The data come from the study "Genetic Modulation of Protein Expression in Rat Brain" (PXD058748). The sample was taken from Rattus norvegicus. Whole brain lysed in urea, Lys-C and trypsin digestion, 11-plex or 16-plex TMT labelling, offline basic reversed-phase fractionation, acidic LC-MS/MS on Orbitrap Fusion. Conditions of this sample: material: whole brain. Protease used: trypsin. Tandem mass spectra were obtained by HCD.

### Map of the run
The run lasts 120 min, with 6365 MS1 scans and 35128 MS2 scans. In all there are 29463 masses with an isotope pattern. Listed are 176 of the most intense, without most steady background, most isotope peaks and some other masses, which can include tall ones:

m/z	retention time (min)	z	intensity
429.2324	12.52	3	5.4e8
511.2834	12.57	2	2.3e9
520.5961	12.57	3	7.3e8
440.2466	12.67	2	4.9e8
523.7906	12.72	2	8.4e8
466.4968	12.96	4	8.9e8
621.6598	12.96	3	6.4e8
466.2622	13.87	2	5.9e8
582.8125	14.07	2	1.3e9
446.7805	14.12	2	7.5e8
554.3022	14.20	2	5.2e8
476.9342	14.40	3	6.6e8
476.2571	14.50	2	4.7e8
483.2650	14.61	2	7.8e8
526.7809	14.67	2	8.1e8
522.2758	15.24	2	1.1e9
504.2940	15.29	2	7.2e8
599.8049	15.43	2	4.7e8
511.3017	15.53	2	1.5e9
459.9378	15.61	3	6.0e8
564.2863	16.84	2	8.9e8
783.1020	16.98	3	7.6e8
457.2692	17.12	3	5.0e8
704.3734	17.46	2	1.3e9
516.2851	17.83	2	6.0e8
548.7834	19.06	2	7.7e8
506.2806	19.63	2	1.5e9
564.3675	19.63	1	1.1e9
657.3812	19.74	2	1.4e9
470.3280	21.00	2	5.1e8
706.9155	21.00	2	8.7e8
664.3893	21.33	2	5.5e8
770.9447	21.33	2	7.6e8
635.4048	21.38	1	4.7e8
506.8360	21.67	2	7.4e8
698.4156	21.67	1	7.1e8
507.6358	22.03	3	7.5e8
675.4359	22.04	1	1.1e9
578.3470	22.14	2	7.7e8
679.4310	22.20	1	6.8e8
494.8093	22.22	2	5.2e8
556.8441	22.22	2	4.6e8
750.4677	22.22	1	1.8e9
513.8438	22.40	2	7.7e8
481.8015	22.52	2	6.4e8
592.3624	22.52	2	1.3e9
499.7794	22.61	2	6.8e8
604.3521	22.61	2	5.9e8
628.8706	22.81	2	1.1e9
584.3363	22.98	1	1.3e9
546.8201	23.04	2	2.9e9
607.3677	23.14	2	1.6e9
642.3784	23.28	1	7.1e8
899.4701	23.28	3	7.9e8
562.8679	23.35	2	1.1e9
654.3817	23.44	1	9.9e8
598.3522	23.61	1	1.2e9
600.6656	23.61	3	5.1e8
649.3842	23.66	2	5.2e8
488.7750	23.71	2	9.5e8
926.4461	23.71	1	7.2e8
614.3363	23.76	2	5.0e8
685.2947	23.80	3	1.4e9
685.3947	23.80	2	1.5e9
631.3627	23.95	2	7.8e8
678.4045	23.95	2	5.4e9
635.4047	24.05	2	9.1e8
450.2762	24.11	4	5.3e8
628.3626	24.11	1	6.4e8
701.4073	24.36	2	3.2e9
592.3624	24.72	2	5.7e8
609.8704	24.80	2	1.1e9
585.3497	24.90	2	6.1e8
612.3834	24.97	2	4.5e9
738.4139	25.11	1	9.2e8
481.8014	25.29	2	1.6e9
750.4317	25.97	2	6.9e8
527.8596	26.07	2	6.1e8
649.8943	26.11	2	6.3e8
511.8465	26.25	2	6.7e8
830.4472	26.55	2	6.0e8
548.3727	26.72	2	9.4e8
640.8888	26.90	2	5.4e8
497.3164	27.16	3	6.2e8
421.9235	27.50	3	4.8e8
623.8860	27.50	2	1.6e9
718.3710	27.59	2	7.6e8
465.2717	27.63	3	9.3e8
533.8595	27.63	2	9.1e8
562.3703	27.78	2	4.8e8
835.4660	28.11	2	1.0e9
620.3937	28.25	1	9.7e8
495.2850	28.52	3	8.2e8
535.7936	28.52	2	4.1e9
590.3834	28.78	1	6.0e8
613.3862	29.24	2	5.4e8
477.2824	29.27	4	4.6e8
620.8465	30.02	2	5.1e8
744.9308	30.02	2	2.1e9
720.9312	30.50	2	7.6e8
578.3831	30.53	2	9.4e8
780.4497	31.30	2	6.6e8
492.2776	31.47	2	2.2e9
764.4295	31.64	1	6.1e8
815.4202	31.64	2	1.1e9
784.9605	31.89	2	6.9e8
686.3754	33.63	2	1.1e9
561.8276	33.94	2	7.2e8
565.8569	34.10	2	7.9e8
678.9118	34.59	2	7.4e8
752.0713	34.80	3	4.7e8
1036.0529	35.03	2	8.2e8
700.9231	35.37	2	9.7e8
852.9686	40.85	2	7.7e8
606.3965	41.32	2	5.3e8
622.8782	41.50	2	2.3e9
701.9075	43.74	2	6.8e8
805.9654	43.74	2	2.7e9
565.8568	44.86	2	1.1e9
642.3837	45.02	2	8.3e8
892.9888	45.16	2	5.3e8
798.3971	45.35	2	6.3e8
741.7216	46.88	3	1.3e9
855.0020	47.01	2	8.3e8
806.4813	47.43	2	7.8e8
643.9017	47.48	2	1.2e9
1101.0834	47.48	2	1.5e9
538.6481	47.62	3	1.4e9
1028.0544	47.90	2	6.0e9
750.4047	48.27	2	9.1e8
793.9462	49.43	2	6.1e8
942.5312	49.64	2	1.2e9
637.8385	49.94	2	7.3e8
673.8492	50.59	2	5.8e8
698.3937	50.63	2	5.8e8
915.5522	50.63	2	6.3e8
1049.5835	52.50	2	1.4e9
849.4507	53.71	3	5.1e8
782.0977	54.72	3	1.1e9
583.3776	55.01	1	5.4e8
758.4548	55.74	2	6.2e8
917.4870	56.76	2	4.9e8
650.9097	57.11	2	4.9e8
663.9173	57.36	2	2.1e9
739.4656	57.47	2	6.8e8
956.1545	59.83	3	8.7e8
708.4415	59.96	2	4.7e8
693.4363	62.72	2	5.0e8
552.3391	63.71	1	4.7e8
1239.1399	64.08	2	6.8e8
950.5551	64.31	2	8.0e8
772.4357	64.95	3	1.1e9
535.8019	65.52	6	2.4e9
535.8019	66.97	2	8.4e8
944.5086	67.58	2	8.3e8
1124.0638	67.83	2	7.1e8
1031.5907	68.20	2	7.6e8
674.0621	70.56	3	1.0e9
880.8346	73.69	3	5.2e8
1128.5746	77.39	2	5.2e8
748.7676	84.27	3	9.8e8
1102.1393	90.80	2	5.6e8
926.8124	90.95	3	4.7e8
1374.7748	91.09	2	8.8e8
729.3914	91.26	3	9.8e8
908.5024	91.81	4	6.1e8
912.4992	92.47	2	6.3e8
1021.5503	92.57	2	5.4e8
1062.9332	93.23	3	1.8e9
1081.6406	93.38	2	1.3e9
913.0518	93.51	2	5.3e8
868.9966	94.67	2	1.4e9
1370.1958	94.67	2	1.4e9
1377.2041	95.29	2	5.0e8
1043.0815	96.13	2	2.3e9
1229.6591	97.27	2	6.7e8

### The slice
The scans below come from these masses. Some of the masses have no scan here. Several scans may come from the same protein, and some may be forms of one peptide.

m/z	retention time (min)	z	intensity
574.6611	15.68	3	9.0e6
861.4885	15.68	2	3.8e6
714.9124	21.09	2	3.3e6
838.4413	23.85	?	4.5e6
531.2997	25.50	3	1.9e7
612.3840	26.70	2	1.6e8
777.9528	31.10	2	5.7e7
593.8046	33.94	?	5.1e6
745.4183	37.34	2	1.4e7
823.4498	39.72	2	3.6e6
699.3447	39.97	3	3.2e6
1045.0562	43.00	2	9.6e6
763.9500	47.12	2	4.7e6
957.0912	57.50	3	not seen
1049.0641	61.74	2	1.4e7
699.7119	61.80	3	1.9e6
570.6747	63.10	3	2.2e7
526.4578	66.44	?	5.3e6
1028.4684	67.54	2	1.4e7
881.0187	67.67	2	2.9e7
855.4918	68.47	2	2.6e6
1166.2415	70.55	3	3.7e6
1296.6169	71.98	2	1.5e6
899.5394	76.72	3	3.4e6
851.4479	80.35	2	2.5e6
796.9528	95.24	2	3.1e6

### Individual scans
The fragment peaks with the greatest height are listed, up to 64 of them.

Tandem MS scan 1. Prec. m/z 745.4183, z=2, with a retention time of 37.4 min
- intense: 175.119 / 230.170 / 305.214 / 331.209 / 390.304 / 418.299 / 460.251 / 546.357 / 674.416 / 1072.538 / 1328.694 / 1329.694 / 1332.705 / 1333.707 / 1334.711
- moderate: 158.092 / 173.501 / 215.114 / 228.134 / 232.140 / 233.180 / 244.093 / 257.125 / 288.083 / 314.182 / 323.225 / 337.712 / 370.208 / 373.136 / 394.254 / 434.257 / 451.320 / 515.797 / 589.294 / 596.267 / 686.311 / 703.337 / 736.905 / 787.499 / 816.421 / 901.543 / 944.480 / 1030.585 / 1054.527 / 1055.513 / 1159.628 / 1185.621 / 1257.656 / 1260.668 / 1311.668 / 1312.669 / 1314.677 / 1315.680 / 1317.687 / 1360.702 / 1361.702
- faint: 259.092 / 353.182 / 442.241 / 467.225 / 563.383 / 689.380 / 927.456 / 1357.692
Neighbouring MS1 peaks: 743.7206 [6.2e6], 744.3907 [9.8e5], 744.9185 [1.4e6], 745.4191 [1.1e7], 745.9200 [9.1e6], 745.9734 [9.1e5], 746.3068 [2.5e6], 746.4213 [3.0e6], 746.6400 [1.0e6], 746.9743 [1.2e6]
Possible identities:
1. (tmtpro)-IQQLNEEVGR 0.99
What each peak is: 158.09: y1-NH3, 175.12: y1, 215.11: y2-NH3, 228.13: int(LN), 232.14: y2, 244.09: int(NE), 257.13: int(QQ), 259.09: int(EE), 305.21: cleaved tag, 314.18: y3-NH3, 331.21: y3, 370.21: int(QQL), 373.14: int(NEE), 390.30: a1, 418.30: b1, 442.24: y4-H2O, 460.25: y4, 546.36: b2, 589.29: y5, 674.42: b3, 686.31: y6-NH3, 703.34: y6, 736.91: prec-NH3²⁺, 787.50: b4, 816.42: y7, 901.54: b5, 927.46: y8-NH3, 944.48: y8, 1030.59: b6, 1054.53: y9-H2O, 1055.51: y9-NH3, 1072.54: y9, 1159.63: b7

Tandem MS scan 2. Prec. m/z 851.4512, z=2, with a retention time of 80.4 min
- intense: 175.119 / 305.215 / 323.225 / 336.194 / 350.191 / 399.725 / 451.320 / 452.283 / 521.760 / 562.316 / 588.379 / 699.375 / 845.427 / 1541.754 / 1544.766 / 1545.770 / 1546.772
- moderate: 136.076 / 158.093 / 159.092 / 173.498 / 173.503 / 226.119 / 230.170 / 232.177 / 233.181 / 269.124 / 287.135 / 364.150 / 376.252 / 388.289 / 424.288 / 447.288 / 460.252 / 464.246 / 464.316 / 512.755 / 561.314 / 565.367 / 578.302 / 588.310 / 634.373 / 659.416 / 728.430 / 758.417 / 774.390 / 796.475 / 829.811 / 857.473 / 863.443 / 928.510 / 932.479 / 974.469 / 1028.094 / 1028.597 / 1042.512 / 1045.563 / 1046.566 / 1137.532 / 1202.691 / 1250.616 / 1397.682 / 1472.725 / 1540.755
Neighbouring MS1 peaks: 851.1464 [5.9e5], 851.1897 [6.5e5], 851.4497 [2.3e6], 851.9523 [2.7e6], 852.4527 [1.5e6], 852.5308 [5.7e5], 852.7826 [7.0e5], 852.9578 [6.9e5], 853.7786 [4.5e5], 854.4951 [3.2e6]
Possible identities:
1. (tmtpro)-FIYEAWQGVER 0.99
What each peak is: 136.08: imm(Y), 158.09: y1-NH3, 159.09: imm(W), 175.12: y1, 287.14: y2-NH3, 305.22: cleaved tag, 364.15: int(YEA), 424.29: a1, 452.28: b1, 460.25: y4, 565.37: b2, 588.31: y5, 728.43: b3, 774.39: y6, 845.43: y7, 857.47: b4, 928.51: b5, 974.47: y8, 1137.53: y9, 1250.62: y10

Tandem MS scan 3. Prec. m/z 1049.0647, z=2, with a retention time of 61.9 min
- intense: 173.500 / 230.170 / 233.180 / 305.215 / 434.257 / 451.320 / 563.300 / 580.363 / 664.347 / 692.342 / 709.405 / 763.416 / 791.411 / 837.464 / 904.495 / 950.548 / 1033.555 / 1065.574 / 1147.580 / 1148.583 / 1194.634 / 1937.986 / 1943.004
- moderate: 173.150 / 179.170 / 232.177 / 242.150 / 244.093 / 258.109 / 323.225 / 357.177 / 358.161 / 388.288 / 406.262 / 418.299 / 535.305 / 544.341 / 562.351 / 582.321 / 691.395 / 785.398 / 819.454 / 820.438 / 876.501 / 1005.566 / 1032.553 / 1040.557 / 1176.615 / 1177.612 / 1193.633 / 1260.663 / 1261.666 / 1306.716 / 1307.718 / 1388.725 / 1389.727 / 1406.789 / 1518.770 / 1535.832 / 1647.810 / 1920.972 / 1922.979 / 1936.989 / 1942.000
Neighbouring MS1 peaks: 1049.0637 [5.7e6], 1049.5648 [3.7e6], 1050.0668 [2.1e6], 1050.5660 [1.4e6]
Possible identities:
1. (tmtpro)-EEEVIQDIQEEK(tmtpro) 0.99
What each peak is: 242.15: int(IQ), 244.09: int(QD), 258.11: int(QE), 305.22: cleaved tag, 357.18: int(IQD), 358.16: int(EEV), 406.26: a1, 434.26: b1, 451.32: y1, 535.31: a2, 562.35: y2-H2O, 563.30: b2, 580.36: y2, 664.35: a3, 691.40: y3-H2O, 692.34: b3, 709.41: y3, 763.42: a4, 791.41: b4, 819.45: y4-H2O, 820.44: y4-NH3, 837.46: y4, 876.50: a5, 904.50: b5, 950.55: y5, 1032.55: b6, 1033.56: b6+i, 1040.56: prec-NH3²⁺, 1065.57: y6, 1147.58: b7, 1148.58: b7+i, 1176.62: y7-NH3, 1177.61: y7-NH3+i, 1193.63: y7, 1260.66: b8, 1261.67: b8+i, 1306.72: y8, 1307.72: y8+i, 1388.73: b9, 1389.73: b9+i

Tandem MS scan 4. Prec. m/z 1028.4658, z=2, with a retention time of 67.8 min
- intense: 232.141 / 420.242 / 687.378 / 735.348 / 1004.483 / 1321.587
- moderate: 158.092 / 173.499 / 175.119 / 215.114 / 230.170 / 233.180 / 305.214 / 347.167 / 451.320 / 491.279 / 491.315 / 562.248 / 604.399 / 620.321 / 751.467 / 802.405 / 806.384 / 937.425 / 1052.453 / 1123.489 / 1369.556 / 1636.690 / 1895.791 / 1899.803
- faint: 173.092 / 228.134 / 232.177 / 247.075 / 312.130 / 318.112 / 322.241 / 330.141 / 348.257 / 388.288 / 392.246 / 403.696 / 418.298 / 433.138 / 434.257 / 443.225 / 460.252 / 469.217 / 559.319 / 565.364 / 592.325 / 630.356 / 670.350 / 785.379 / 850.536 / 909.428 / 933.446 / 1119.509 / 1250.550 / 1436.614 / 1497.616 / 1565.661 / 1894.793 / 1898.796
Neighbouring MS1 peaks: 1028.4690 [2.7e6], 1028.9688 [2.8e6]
Possible identities:
1. (tmtpro)-DAEDAMDAMDGAVLDGR 0.99
What each peak is: 158.09: y1-NH3, 175.12: y1, 215.11: y2-NH3, 228.13: int(GAV), 232.14: y2, 247.08: int(MD), 305.21: cleaved tag, 318.11: int(DAM), 330.14: y3-NH3, 347.17: y3, 392.25: a1, 420.24: b1, 433.14: int(DAMD), 443.23: y4-NH3, 460.25: y4, 491.28: b2, 559.32: y5, 592.33: a3, 620.32: b3, 630.36: y6, 670.35: y7-NH3, 687.38: y7, 735.35: b4, 785.38: y8-NH3, 802.41: y8, 806.38: b5, 909.43: a6, 933.45: y9, 937.43: b6, 1004.48: y10, 1052.45: b7, 1119.51: y11, 1123.49: b8, 1250.55: y12, 1321.59: y13, 1369.56: b10, 1436.61: y14, 1497.62: b12, 1565.66: y15, 1636.69: y16

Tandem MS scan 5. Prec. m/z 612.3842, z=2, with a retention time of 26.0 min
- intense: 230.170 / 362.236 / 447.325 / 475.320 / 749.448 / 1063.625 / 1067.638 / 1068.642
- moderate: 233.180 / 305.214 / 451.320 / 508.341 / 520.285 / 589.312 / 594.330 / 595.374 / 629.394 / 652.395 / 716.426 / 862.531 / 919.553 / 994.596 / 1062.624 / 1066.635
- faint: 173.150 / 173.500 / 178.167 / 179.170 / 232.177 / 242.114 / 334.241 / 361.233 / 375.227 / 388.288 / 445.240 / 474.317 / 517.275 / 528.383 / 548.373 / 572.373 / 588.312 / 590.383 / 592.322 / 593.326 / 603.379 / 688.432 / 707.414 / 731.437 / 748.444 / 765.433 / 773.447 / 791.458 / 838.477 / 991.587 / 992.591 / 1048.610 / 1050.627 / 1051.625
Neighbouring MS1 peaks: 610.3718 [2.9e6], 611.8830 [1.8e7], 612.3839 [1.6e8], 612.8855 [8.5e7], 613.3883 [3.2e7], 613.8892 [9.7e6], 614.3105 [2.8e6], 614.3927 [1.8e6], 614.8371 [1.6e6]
Possible identities:
1. (tmtpro)-GLPGSGK(tmtpro) 0.99
What each peak is: 242.11: int(PGS), 305.21: cleaved tag, 334.24: a1, 362.24: b1, 375.23: y5²⁺, 447.33: a2, 451.32: y1, 475.32: b2, 508.34: y2, 572.37: b3, 595.37: y3, 603.38: prec-H2O²⁺, 629.39: b4, 652.40: y4, 688.43: a5, 716.43: b5, 731.44: y5-H2O, 749.45: y5, 773.45: b6, 862.53: y6

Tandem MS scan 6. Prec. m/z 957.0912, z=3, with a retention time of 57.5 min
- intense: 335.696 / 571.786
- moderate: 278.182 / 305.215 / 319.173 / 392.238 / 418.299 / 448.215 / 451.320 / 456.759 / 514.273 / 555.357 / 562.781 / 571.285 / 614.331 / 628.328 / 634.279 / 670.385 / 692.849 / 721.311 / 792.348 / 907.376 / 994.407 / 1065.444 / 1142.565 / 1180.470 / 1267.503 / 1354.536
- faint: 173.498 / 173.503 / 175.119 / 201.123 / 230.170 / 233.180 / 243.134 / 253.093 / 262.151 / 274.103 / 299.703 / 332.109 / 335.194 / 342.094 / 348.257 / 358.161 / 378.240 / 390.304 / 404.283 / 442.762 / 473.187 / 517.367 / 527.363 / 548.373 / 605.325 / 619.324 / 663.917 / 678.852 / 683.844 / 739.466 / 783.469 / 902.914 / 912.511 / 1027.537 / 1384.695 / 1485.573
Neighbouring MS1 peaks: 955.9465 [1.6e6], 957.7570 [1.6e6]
Possible identities:
1. (tmtpro)-IHDLEDDLEMSSDASDASGEEGSR 0.99
What each peak is: 175.12: y1, 243.13: int(LE), 253.09: int(HD), 262.15: y2, 274.10: int(SDA), 278.18: b2²⁺, 305.22: cleaved tag, 319.17: y3, 335.70: b3²⁺, 358.16: int(DLE), 390.30: a1, 392.24: b4²⁺, 418.30: b1, 448.22: y4, 456.76: b5²⁺, 473.19: int(DLED), 514.27: b6²⁺, 527.36: a2, 555.36: b2, 562.78: b7-H2O²⁺, 571.79: b7²⁺, 619.32: b8-H2O²⁺, 628.33: b8²⁺, 634.28: y6, 670.39: b3, 683.84: b9-H2O²⁺, 692.85: b9²⁺, 721.31: y7, 783.47: b4, 792.35: y8, 902.91: b13²⁺, 907.38: y9, 912.51: b5, 994.41: y10, 1027.54: b6, 1065.44: y11, 1142.57: b7, 1180.47: y12, 1267.50: y13, 1354.54: y14, 1384.70: b9, 1485.57: y15

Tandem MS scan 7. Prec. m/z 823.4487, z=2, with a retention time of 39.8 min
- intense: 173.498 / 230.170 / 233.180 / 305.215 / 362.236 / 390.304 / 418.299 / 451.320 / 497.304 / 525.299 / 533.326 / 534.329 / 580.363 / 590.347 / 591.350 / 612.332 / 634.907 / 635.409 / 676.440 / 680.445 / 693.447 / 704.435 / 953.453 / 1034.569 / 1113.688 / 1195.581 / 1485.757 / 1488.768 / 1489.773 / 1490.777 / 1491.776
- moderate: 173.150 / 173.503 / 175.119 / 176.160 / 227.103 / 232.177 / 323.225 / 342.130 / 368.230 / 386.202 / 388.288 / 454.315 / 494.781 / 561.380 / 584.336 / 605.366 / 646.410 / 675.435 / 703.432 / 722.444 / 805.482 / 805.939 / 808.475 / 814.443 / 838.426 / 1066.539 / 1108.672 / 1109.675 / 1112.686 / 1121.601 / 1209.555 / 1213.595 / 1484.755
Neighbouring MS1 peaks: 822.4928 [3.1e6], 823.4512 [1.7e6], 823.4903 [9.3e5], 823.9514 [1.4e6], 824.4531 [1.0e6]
Possible identities:
1. (tmtpro)-GYSPEDLEK(tmtpro) 0.99
What each peak is: 305.22: cleaved tag, 342.13: int(PED), 362.24: b1, 451.32: y1, 497.30: a2, 525.30: b2, 580.36: y2, 584.34: a3, 612.33: b3, 675.44: y3-H2O, 693.45: y3, 808.48: y4, 814.44: prec-H2O²⁺, 838.43: b5, 953.45: b6, 1034.57: y6, 1066.54: b7, 1121.60: y7, 1195.58: b8

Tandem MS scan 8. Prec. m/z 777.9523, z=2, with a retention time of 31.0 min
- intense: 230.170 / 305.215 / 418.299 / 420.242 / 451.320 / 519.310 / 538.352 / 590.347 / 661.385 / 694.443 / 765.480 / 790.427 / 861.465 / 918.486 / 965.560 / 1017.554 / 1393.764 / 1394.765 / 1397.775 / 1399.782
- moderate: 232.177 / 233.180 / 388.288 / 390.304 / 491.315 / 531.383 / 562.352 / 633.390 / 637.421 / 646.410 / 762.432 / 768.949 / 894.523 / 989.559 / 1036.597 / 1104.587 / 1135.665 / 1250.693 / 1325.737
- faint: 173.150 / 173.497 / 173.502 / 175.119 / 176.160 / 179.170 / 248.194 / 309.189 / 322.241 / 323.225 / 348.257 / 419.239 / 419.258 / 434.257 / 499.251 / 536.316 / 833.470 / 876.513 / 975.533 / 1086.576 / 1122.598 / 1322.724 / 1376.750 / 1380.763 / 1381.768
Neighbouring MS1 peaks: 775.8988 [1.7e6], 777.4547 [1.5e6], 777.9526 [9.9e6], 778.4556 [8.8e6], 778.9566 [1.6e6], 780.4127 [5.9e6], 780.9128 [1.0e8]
Possible identities:
1. (tmtpro)-DVAAEAGVSK(tmtpro) 0.99
What each peak is: 305.22: cleaved tag, 420.24: b1, 451.32: y1, 491.32: a2, 519.31: b2, 538.35: y2, 562.35: a3, 590.35: b3, 633.39: a4, 637.42: y3, 661.39: b4, 694.44: y4, 762.43: a5, 765.48: y5, 768.95: prec-H2O²⁺, 790.43: b5, 833.47: a6, 861.47: b6, 876.51: y6-H2O, 894.52: y6, 918.49: b7, 965.56: y7, 989.56: a8, 1017.55: b8, 1036.60: y8, 1086.58: b9-H2O, 1104.59: b9, 1135.67: y9

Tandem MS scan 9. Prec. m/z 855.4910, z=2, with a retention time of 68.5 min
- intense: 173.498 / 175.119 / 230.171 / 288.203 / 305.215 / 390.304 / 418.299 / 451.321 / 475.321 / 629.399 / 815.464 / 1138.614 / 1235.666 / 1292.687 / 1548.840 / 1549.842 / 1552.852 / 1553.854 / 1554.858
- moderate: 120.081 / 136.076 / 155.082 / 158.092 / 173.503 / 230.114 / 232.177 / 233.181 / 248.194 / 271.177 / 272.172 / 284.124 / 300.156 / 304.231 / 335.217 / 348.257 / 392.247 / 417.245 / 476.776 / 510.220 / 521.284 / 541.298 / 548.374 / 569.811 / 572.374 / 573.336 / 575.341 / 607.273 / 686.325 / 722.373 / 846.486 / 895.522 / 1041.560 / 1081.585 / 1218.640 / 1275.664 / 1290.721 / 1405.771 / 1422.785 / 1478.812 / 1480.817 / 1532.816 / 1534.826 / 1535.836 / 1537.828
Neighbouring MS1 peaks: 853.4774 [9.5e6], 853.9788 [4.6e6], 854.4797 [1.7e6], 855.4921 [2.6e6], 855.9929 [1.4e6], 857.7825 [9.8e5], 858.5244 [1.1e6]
Possible identities:
1. (tmtpro)-LGPPPEGELVELR 0.99
What each peak is: 155.08: int(GP), 158.09: y1-NH3, 175.12: y1, 271.18: y2-NH3, 284.12: int(PEG), 288.20: y2, 300.16: int(GEL), 305.22: cleaved tag, 390.30: a1, 417.25: y3, 418.30: b1, 475.32: b2, 510.22: int(PPEGE), 521.28: y9²⁺, 569.81: y10²⁺, 572.37: b3, 607.27: int(PPPEGE), 629.40: y5, 815.46: y7, 846.49: prec-H2O²⁺, 895.52: b6, 1041.56: y9, 1081.59: b8, 1138.61: y10, 1218.64: y11-NH3, 1235.67: y11, 1275.66: y12-NH3, 1292.69: y12, 1422.79: b11

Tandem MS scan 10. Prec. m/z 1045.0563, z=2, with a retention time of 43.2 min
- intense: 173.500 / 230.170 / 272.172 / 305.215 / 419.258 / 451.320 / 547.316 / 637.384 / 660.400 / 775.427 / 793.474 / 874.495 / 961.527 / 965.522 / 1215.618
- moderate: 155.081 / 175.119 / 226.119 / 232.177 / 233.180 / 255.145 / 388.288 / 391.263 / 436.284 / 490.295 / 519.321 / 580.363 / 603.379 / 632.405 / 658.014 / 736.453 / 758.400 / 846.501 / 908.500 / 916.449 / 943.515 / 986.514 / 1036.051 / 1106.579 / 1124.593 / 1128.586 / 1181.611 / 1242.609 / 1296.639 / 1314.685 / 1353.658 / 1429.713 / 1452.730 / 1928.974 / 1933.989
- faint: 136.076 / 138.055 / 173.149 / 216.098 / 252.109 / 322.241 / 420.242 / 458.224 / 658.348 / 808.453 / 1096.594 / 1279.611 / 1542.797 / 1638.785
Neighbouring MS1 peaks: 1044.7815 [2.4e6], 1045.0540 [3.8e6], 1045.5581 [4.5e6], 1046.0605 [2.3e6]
Possible identities:
1. (tmtpro)-NQLDVSYGDGVGEK(tmtpro) 0.99
What each peak is: 136.08: imm(Y), 305.22: cleaved tag, 391.26: a1, 419.26: b1, 451.32: y1, 519.32: a2, 547.32: b2, 580.36: y2, 632.41: a3, 637.38: y3, 660.40: b3, 736.45: y4, 758.40: b4-NH3, 775.43: b4, 793.47: y5, 846.50: a5, 874.50: b5, 908.50: y6, 943.52: b6-H2O, 961.53: b6, 965.52: y7, 1036.05: prec-H2O²⁺, 1096.59: a7, 1106.58: b7-H2O, 1124.59: b7, 1128.59: y8, 1181.61: b8, 1215.62: y9, 1279.61: b9-NH3, 1296.64: b9, 1314.69: y10, 1353.66: b10, 1429.71: y11, 1452.73: b11, 1542.80: y12, 1638.79: b13

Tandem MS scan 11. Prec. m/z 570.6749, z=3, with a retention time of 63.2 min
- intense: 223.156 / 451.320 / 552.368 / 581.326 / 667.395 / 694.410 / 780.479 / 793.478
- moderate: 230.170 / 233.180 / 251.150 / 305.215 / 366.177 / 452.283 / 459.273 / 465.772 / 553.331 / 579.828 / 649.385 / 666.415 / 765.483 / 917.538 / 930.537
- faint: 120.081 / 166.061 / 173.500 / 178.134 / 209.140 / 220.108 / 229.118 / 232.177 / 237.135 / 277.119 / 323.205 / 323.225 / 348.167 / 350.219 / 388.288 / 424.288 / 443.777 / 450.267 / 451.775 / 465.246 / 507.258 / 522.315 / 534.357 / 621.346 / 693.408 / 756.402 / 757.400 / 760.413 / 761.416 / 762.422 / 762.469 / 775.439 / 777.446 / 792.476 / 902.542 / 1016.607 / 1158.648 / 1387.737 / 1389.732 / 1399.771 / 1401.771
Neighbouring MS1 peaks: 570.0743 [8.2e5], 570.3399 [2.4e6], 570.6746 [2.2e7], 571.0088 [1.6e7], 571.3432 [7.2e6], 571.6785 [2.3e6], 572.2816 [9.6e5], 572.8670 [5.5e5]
Possible identities:
1. (tmtpro)-FELVHIDTK(tmtpro) 0.99
What each peak is: 120.08: imm(F), 209.14: int(VH-CO), 223.16: int(HI-CO), 229.12: int(ID), 237.14: int(VH), 251.15: int(HI), 305.22: cleaved tag, 350.22: int(LVH), 366.18: int(HID), 424.29: a1, 450.27: y5-H2O²⁺, 451.32: y1, 452.28: b1, 459.27: y5²⁺, 465.25: int(VHID), 465.77: b5²⁺, 522.32: b6²⁺, 534.36: y2-H2O, 552.37: y2, 553.33: a2, 579.83: b7²⁺, 581.33: b2, 621.35: b8-H2O²⁺, 649.39: y3-H2O, 666.42: a3, 667.40: y3, 694.41: b3, 762.47: y4-H2O, 765.48: a4, 780.48: y4, 793.48: b4, 902.54: a5, 917.54: y5, 930.54: b5, 1016.61: y6, 1158.65: b7

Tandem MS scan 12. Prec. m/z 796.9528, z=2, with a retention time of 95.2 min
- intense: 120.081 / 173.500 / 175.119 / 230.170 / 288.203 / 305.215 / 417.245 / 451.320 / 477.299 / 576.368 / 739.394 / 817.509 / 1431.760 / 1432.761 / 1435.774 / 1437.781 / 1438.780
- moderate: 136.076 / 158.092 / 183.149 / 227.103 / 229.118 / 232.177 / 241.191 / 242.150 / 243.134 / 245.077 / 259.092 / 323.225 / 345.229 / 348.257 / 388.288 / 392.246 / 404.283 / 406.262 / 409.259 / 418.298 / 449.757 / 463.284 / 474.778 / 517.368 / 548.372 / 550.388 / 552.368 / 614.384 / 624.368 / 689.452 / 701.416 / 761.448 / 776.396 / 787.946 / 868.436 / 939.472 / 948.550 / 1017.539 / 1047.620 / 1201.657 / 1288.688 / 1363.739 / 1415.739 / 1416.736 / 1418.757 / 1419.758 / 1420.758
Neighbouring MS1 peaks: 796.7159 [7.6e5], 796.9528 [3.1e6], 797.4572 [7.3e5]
Possible identities:
1. (tmtpro)-SALLQMVEELR 0.99
What each peak is: 158.09: y1-NH3, 175.12: y1, 288.20: y2, 305.22: cleaved tag, 392.25: b1, 417.25: y3, 463.28: b2, 548.37: a3, 576.37: b3, 689.45: b4, 776.40: y6, 787.95: prec-H2O²⁺, 817.51: b5, 948.55: b6, 1017.54: y8, 1047.62: b7, 1201.66: y10, 1288.69: b9-NH3

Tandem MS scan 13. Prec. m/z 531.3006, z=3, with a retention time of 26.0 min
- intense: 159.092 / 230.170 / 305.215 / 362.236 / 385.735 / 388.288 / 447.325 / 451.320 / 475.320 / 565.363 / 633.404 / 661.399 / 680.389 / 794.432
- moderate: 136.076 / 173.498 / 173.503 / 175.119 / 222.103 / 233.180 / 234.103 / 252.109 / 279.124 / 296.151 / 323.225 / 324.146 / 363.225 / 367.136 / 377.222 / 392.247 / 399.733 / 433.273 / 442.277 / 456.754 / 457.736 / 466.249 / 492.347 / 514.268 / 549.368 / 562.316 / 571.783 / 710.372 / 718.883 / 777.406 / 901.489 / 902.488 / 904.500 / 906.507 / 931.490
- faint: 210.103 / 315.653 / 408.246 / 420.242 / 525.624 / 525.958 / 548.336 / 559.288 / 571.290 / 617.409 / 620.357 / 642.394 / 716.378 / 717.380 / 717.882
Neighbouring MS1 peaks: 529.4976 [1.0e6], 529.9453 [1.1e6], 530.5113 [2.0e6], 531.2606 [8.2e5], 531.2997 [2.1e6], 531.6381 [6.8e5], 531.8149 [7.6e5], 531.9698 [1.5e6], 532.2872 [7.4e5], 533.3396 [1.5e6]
Possible identities:
1. (tmtpro)-GIWHNDNK(tmtpro) 0.99
What each peak is: 159.09: imm(W), 252.11: int(HN), 296.15: int(WH-CO), 305.22: cleaved tag, 324.15: int(WH), 362.24: b1, 367.14: int(HND), 399.73: b4²⁺, 447.33: a2, 451.32: y1, 456.75: b5²⁺, 457.74: y5-NH3²⁺, 466.25: y5²⁺, 475.32: b2, 514.27: b6²⁺, 525.62: prec-NH3³⁺, 525.96: prec-NH3³⁺+i, 548.34: y2-NH3, 559.29: y6²⁺, 565.36: y2, 571.29: b7²⁺, 633.40: a3, 661.40: b3, 680.39: y3, 777.41: y4-NH3, 794.43: y4, 931.49: y5

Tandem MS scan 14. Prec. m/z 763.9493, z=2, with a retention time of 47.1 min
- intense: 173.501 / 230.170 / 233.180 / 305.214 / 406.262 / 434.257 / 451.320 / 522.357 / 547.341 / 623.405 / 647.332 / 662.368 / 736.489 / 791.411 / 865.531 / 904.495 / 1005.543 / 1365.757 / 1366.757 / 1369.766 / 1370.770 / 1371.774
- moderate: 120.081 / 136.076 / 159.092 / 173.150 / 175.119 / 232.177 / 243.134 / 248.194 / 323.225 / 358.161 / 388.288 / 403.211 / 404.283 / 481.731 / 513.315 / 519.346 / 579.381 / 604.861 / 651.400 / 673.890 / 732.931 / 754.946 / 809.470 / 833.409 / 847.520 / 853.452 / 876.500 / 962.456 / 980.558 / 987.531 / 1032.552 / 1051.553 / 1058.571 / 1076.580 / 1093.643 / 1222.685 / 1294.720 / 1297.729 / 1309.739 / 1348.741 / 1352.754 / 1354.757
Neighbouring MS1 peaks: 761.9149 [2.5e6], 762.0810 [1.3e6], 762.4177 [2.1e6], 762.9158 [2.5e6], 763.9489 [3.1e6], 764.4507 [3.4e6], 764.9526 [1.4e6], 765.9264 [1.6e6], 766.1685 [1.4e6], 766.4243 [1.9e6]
Possible identities:
1. (tmtpro)-ELDEITAK(tmtpro) 0.99
What each peak is: 243.13: int(EI), 305.21: cleaved tag, 358.16: int(LDE), 406.26: a1, 434.26: b1, 451.32: y1, 519.35: a2, 522.36: y2, 547.34: b2, 623.41: y3, 662.37: b3, 736.49: y4, 754.95: prec-H2O²⁺, 791.41: b4, 847.52: y5-H2O, 865.53: y5, 876.50: a5, 904.50: b5, 980.56: y6, 987.53: b6-H2O, 1005.54: b6, 1058.57: b7-H2O, 1076.58: b7, 1093.64: y7

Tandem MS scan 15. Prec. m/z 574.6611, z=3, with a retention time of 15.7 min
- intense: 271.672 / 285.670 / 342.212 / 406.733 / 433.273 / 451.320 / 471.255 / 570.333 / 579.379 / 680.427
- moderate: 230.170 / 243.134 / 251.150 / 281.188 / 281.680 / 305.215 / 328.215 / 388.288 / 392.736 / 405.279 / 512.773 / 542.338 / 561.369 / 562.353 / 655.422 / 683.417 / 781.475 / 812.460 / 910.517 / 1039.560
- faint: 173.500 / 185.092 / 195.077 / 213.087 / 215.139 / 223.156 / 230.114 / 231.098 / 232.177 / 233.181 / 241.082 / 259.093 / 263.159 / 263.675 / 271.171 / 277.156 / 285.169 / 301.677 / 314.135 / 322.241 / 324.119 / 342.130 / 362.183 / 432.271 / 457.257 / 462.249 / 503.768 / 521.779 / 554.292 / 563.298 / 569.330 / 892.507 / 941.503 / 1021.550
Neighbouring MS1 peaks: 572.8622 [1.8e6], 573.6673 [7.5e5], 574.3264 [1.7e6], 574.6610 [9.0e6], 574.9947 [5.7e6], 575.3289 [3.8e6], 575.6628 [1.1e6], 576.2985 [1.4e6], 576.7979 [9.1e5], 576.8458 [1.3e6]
Possible identities:
1. (tmtpro)-QHLEETTQK(tmtpro) 0.99
What each peak is: 213.09: int(ET-H2O), 215.14: int(LE-CO), 223.16: int(HL-CO), 230.11: int(TQ), 231.10: int(ET), 241.08: int(EE-H2O), 243.13: int(LE), 251.15: int(HL), 259.09: int(EE), 277.16: b2-NH3²⁺, 281.68: y2-NH3²⁺, 285.67: b2²⁺, 305.22: cleaved tag, 342.21: b3²⁺, 405.28: a1, 406.73: b4²⁺, 433.27: b1, 451.32: y1, 462.25: b5-H2O²⁺, 471.26: b5²⁺, 512.77: b6-H2O²⁺, 521.78: b6²⁺, 542.34: a2, 561.37: y2-H2O, 562.35: y2-NH3, 563.30: b7-H2O²⁺, 570.33: b2, 579.38: y2, 655.42: a3, 680.43: y3, 683.42: b3, 781.48: y4, 812.46: b4, 892.51: y5-H2O, 910.52: y5, 941.50: b5, 1021.55: y6-H2O, 1039.56: y6

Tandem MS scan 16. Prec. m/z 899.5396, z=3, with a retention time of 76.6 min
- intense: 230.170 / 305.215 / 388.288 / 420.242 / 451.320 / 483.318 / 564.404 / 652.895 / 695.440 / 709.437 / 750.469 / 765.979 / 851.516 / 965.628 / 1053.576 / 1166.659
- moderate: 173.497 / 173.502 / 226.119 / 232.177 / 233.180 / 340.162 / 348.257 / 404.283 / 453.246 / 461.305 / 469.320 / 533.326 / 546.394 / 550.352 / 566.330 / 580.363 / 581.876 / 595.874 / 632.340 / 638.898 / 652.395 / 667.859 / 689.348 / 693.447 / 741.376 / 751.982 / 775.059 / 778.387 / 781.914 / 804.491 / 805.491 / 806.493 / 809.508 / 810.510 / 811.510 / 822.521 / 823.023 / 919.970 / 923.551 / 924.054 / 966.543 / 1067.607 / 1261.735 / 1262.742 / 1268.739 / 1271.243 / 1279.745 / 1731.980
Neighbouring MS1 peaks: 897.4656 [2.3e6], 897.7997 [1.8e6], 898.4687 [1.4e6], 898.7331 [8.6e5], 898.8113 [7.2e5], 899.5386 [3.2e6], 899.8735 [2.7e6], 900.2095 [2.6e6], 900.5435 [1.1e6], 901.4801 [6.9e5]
Possible identities:
1. (tmtpro)-DLK(tmtpro)PQNLLISDTGELK(tmtpro) 0.99
What each peak is: 226.12: int(PQ), 305.22: cleaved tag, 340.16: int(PQN), 420.24: b1, 451.32: y1, 453.25: int(PQNL), 483.32: b3²⁺, 533.33: b2, 546.39: y2-H2O, 564.40: y2, 566.33: int(PQNLL), 595.87: b5²⁺, 652.90: b6²⁺, 693.45: y3, 709.44: b7²⁺, 750.47: y4, 765.98: b8²⁺, 822.52: b9²⁺, 823.02: b9²⁺+i, 851.52: y5, 923.55: b11²⁺, 924.05: b11²⁺+i, 965.63: b3, 966.54: y6, 1053.58: y7, 1166.66: y8, 1261.74: y9-H2O, 1262.74: y9-H2O+i, 1279.75: y9, 1731.98: y13

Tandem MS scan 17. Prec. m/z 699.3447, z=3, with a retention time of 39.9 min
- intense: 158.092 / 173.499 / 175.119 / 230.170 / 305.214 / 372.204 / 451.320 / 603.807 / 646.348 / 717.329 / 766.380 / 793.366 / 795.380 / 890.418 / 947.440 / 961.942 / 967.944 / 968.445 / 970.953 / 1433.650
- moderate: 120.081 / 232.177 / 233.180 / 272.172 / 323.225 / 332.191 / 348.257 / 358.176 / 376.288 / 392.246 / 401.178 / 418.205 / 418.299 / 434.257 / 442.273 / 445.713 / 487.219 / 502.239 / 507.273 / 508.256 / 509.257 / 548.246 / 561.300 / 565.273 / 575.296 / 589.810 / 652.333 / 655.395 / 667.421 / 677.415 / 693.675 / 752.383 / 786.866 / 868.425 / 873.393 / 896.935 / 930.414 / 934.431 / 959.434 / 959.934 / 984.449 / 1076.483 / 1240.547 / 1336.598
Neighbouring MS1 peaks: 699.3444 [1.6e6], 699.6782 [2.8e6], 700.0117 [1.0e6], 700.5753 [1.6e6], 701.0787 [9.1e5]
Possible identities:
1. (tmtpro)-SDRPPYEGPPMFGGER 0.99
What each peak is: 120.08: imm(F), 158.09: y1-NH3, 175.12: y1, 305.21: cleaved tag, 332.19: b3²⁺, 358.18: int(PPY), 372.20: b4-NH3²⁺, 392.25: b1, 401.18: y4-NH3, 418.21: y4, 445.71: y8²⁺, 487.22: int(PPYE), 507.27: b2, 548.25: y5-NH3, 565.27: y5, 575.30: b7²⁺, 603.81: b8²⁺, 646.35: b3-NH3, 652.33: b9²⁺, 693.68: prec-NH3³⁺, 717.33: y13²⁺, 766.38: b11²⁺, 786.87: y14-NH3²⁺, 793.37: y7, 795.38: y14²⁺, 868.43: b13²⁺, 873.39: y8-NH3, 890.42: y8, 896.94: b14²⁺, 930.41: y9-NH3, 947.44: y9, 1076.48: y10, 1336.60: y12, 1433.65: y13

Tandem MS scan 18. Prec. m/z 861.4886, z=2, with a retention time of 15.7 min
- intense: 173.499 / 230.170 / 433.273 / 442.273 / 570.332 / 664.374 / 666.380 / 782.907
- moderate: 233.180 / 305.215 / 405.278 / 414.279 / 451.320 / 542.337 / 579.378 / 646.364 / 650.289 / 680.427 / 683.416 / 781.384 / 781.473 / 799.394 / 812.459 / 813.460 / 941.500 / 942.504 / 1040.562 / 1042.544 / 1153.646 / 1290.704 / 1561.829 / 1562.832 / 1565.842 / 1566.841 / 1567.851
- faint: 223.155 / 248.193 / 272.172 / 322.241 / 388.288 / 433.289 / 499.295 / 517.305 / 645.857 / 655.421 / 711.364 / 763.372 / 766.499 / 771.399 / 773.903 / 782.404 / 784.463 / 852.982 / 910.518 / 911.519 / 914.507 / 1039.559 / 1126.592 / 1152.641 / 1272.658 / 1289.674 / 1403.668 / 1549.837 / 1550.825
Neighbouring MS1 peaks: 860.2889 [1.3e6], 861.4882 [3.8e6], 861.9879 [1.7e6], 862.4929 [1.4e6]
Same neutral mass as scan 15, at another charge and at about the same time. Recurring here: that scan's b4, b5, y1, y2, y3, y4, y5 and y6.
Possible identities:
1. (tmtpro)-QHLEETTQK(tmtpro) 0.99
What each peak is: 305.22: cleaved tag, 405.28: a1, 433.27: b1, 451.32: y1, 542.34: a2, 570.33: b2, 579.38: y2, 655.42: a3, 680.43: y3, 683.42: b3, 781.47: y4, 784.46: a4, 812.46: b4, 852.98: prec-NH3²⁺, 910.52: y5, 911.52: y5+i, 941.50: b5, 1039.56: y6, 1042.54: b6, 1152.64: y7, 1153.65: y7+i

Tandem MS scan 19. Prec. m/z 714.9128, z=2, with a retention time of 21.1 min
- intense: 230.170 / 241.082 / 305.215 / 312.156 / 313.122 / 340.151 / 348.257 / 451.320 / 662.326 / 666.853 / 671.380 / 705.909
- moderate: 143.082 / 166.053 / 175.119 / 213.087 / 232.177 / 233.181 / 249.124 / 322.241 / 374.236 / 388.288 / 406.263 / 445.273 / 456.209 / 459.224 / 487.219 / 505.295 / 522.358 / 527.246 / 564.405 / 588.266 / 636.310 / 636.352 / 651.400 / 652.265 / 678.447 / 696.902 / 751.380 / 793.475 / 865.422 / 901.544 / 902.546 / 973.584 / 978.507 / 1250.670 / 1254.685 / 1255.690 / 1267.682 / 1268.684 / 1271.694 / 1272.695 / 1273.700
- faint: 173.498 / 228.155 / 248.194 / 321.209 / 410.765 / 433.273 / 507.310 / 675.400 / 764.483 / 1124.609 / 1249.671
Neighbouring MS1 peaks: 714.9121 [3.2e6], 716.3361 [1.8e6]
Possible identities:
1. (tmtpro)-TTEDNIK(tmtpro) 0.99
What each peak is: 305.22: cleaved tag, 406.26: b1, 451.32: y1, 507.31: b2, 564.41: y2, 636.35: b3, 678.45: y3, 705.91: prec-H2O²⁺, 751.38: b4, 793.48: y4, 865.42: b5, 978.51: b6

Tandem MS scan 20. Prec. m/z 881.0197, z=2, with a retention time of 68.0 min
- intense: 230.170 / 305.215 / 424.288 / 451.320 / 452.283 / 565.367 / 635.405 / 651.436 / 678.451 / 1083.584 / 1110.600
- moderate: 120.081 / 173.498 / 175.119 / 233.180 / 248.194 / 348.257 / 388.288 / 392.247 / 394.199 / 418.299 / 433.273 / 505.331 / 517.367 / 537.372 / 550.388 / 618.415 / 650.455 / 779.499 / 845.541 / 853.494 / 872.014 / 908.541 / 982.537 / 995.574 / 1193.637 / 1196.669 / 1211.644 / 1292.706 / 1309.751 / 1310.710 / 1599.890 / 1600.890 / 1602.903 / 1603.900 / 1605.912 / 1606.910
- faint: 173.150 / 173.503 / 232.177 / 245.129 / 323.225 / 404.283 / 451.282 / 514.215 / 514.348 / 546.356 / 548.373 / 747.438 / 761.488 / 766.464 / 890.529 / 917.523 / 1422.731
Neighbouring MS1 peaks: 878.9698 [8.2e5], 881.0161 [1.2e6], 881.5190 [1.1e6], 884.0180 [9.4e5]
Possible identities:
1. (tmtpro)-FILTESDTVK(tmtpro) 0.99
What each peak is: 120.08: imm(F), 305.22: cleaved tag, 424.29: a1, 451.32: y1, 452.28: b1, 537.37: a2, 550.39: y2, 565.37: b2, 650.46: a3, 651.44: y3, 678.45: b3, 761.49: b4-H2O, 766.46: y4, 779.50: b4, 853.49: y5, 872.01: prec-H2O²⁺, 890.53: b5-H2O, 908.54: b5, 982.54: y6, 995.57: b6, 1083.58: y7, 1110.60: b7, 1193.64: b8-H2O, 1196.67: y8, 1211.64: b8, 1292.71: b9-H2O, 1309.75: y9, 1310.71: b9

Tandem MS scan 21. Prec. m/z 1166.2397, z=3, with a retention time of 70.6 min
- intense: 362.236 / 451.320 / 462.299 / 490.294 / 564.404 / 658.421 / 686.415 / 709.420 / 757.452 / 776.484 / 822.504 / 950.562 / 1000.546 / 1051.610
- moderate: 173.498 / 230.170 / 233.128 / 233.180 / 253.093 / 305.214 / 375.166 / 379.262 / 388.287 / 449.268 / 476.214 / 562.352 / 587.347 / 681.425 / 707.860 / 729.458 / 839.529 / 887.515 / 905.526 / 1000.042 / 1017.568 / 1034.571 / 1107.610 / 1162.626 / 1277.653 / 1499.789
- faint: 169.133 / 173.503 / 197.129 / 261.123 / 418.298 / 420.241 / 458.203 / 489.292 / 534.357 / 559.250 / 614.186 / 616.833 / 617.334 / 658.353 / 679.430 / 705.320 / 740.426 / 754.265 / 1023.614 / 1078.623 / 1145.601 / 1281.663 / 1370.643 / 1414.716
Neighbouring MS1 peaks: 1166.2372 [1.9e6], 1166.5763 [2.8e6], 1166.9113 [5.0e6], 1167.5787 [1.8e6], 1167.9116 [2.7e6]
Possible identities:
1. (tmtpro)-GQPVAPYNTTQFLMDDHDQEEPDLK(tmtpro) 0.99
What each peak is: 169.13: int(PV-CO), 197.13: int(PV), 233.13: int(PY-CO), 253.09: int(DH), 261.12: int(PY), 305.21: cleaved tag, 362.24: b1, 375.17: int(PYN), 451.32: y1, 462.30: a2, 476.21: int(PYNT), 490.29: b2, 564.40: y2, 587.35: b3, 658.42: a4, 679.43: y3, 686.42: b4, 705.32: int(PYNTTQ), 707.86: y9²⁺, 729.46: a5, 740.43: b5-NH3, 757.45: b5, 776.48: y4, 887.52: y5-H2O, 905.53: y5, 1000.55: b7-NH3, 1017.57: b7, 1034.57: y6, 1145.60: y7-NH3, 1162.63: y7, 1277.65: y8, 1370.64: y20²⁺, 1414.72: y9

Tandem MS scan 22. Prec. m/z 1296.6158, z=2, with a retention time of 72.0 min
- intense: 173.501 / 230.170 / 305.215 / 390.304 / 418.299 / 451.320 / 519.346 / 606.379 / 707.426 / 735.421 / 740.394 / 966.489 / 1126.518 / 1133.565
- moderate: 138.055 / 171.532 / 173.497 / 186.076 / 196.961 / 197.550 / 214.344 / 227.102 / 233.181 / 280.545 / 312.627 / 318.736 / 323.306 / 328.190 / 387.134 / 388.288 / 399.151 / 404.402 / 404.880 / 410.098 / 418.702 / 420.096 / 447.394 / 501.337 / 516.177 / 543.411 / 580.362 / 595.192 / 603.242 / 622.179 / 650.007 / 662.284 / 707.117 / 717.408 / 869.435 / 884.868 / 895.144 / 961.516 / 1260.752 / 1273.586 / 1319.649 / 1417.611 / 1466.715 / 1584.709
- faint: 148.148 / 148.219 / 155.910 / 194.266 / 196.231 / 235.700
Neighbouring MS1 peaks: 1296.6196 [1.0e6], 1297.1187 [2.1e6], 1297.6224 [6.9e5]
Possible identities:
1. (tmtpro)-LTSEPEGDWFC(cam)PEC(cam)EK(tmtpro) 0.99
What each peak is: 227.10: int(EP), 305.22: cleaved tag, 387.13: int(C(cam)PE), 390.30: a1, 399.15: int(PEGD), 418.30: b1, 451.32: y1, 501.34: b2-H2O, 516.18: int(PEC(cam)E), 519.35: b2, 580.36: y2, 606.38: b3, 707.43: a4, 717.41: b4-H2O, 735.42: b4, 740.39: y3, 869.44: y4, 961.52: b6, 966.49: y5, 1126.52: y6, 1133.57: b8, 1273.59: y7, 1319.65: b9, 1466.72: b10

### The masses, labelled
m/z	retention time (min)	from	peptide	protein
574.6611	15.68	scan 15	(tmtpro)-QHLEETTQK(tmtpro)	Tpr
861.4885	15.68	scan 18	(tmtpro)-QHLEETTQK(tmtpro)	Tpr
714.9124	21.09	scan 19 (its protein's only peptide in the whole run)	(tmtpro)-TTEDNIK(tmtpro)	St13 (rests on one peptide)
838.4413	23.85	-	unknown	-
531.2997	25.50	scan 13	(tmtpro)-GIWHNDNK(tmtpro)	Ckb (or a close relative)
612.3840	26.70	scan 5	(tmtpro)-GLPGSGK(tmtpro)	Ylpm1 (or a close relative)
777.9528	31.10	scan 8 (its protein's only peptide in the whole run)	(tmtpro)-DVAAEAGVSK(tmtpro)	Crtac1 (rests on one peptide)
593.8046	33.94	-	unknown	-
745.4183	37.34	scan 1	(tmtpro)-IQQLNEEVGR	Tpr
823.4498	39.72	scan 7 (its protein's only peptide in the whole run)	(tmtpro)-GYSPEDLEK(tmtpro)	Gemin6 (rests on one peptide)
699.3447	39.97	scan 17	(tmtpro)-SDRPPYEGPPMFGGER	Ylpm1
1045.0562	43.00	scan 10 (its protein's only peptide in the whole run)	(tmtpro)-NQLDVSYGDGVGEK(tmtpro)	Afmid (rests on one peptide)
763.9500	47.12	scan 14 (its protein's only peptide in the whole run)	(tmtpro)-ELDEITAK(tmtpro)	Cdc40 (rests on one peptide)
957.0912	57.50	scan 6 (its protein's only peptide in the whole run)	(tmtpro)-IHDLEDDLEMSSDASDASGEEGSR	Gtf2f1 (rests on one peptide)
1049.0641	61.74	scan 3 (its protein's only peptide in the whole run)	(tmtpro)-EEEVIQDIQEEK(tmtpro)	Epb41l2 (rests on one peptide)
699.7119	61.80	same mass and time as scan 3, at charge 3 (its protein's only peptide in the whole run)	(tmtpro)-EEEVIQDIQEEK(tmtpro)	Epb41l2 (rests on one peptide)
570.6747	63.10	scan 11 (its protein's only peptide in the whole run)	(tmtpro)-FELVHIDTK(tmtpro)	Daam1 (rests on one peptide)
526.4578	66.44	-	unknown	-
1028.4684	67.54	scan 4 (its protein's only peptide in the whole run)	(tmtpro)-DAEDAMDAMDGAVLDGR	Srsf2 (rests on one peptide)
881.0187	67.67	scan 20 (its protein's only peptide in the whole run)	(tmtpro)-FILTESDTVK(tmtpro)	Caskin1 (rests on one peptide)
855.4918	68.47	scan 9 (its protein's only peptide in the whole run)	(tmtpro)-LGPPPEGELVELR	Kdm4b (rests on one peptide)
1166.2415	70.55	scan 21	(tmtpro)-GQPVAPYNTTQFLMDDHDQEEPDLK(tmtpro)	Hexim1
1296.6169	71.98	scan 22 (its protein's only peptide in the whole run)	(tmtpro)-LTSEPEGDWFC(cam)PEC(cam)EK(tmtpro)	Zmynd8 (rests on one peptide)
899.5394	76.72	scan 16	(tmtpro)-DLK(tmtpro)PQNLLISDTGELK(tmtpro)	Cdk14
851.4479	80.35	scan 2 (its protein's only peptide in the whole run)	(tmtpro)-FIYEAWQGVER	Mcrip1 (rests on one peptide)
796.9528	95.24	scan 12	(tmtpro)-SALLQMVEELR	Tbc1d1

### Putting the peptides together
- Scans 1, 15 and 18: 2 peptides of Nucleoprotein TPR (Tpr, F1MA98). These scans cover residues 1111-1119 and 1368-1377 of its 2360 residues.
- Scans 5 and 17: 2 peptides of YLP motif-containing protein 1 (Ylpm1, A0A0G2JYQ3). These scans cover residues 1755-1770 and 1826-1832 of its 2131 residues. 1 of the peptides could also come from a close relative.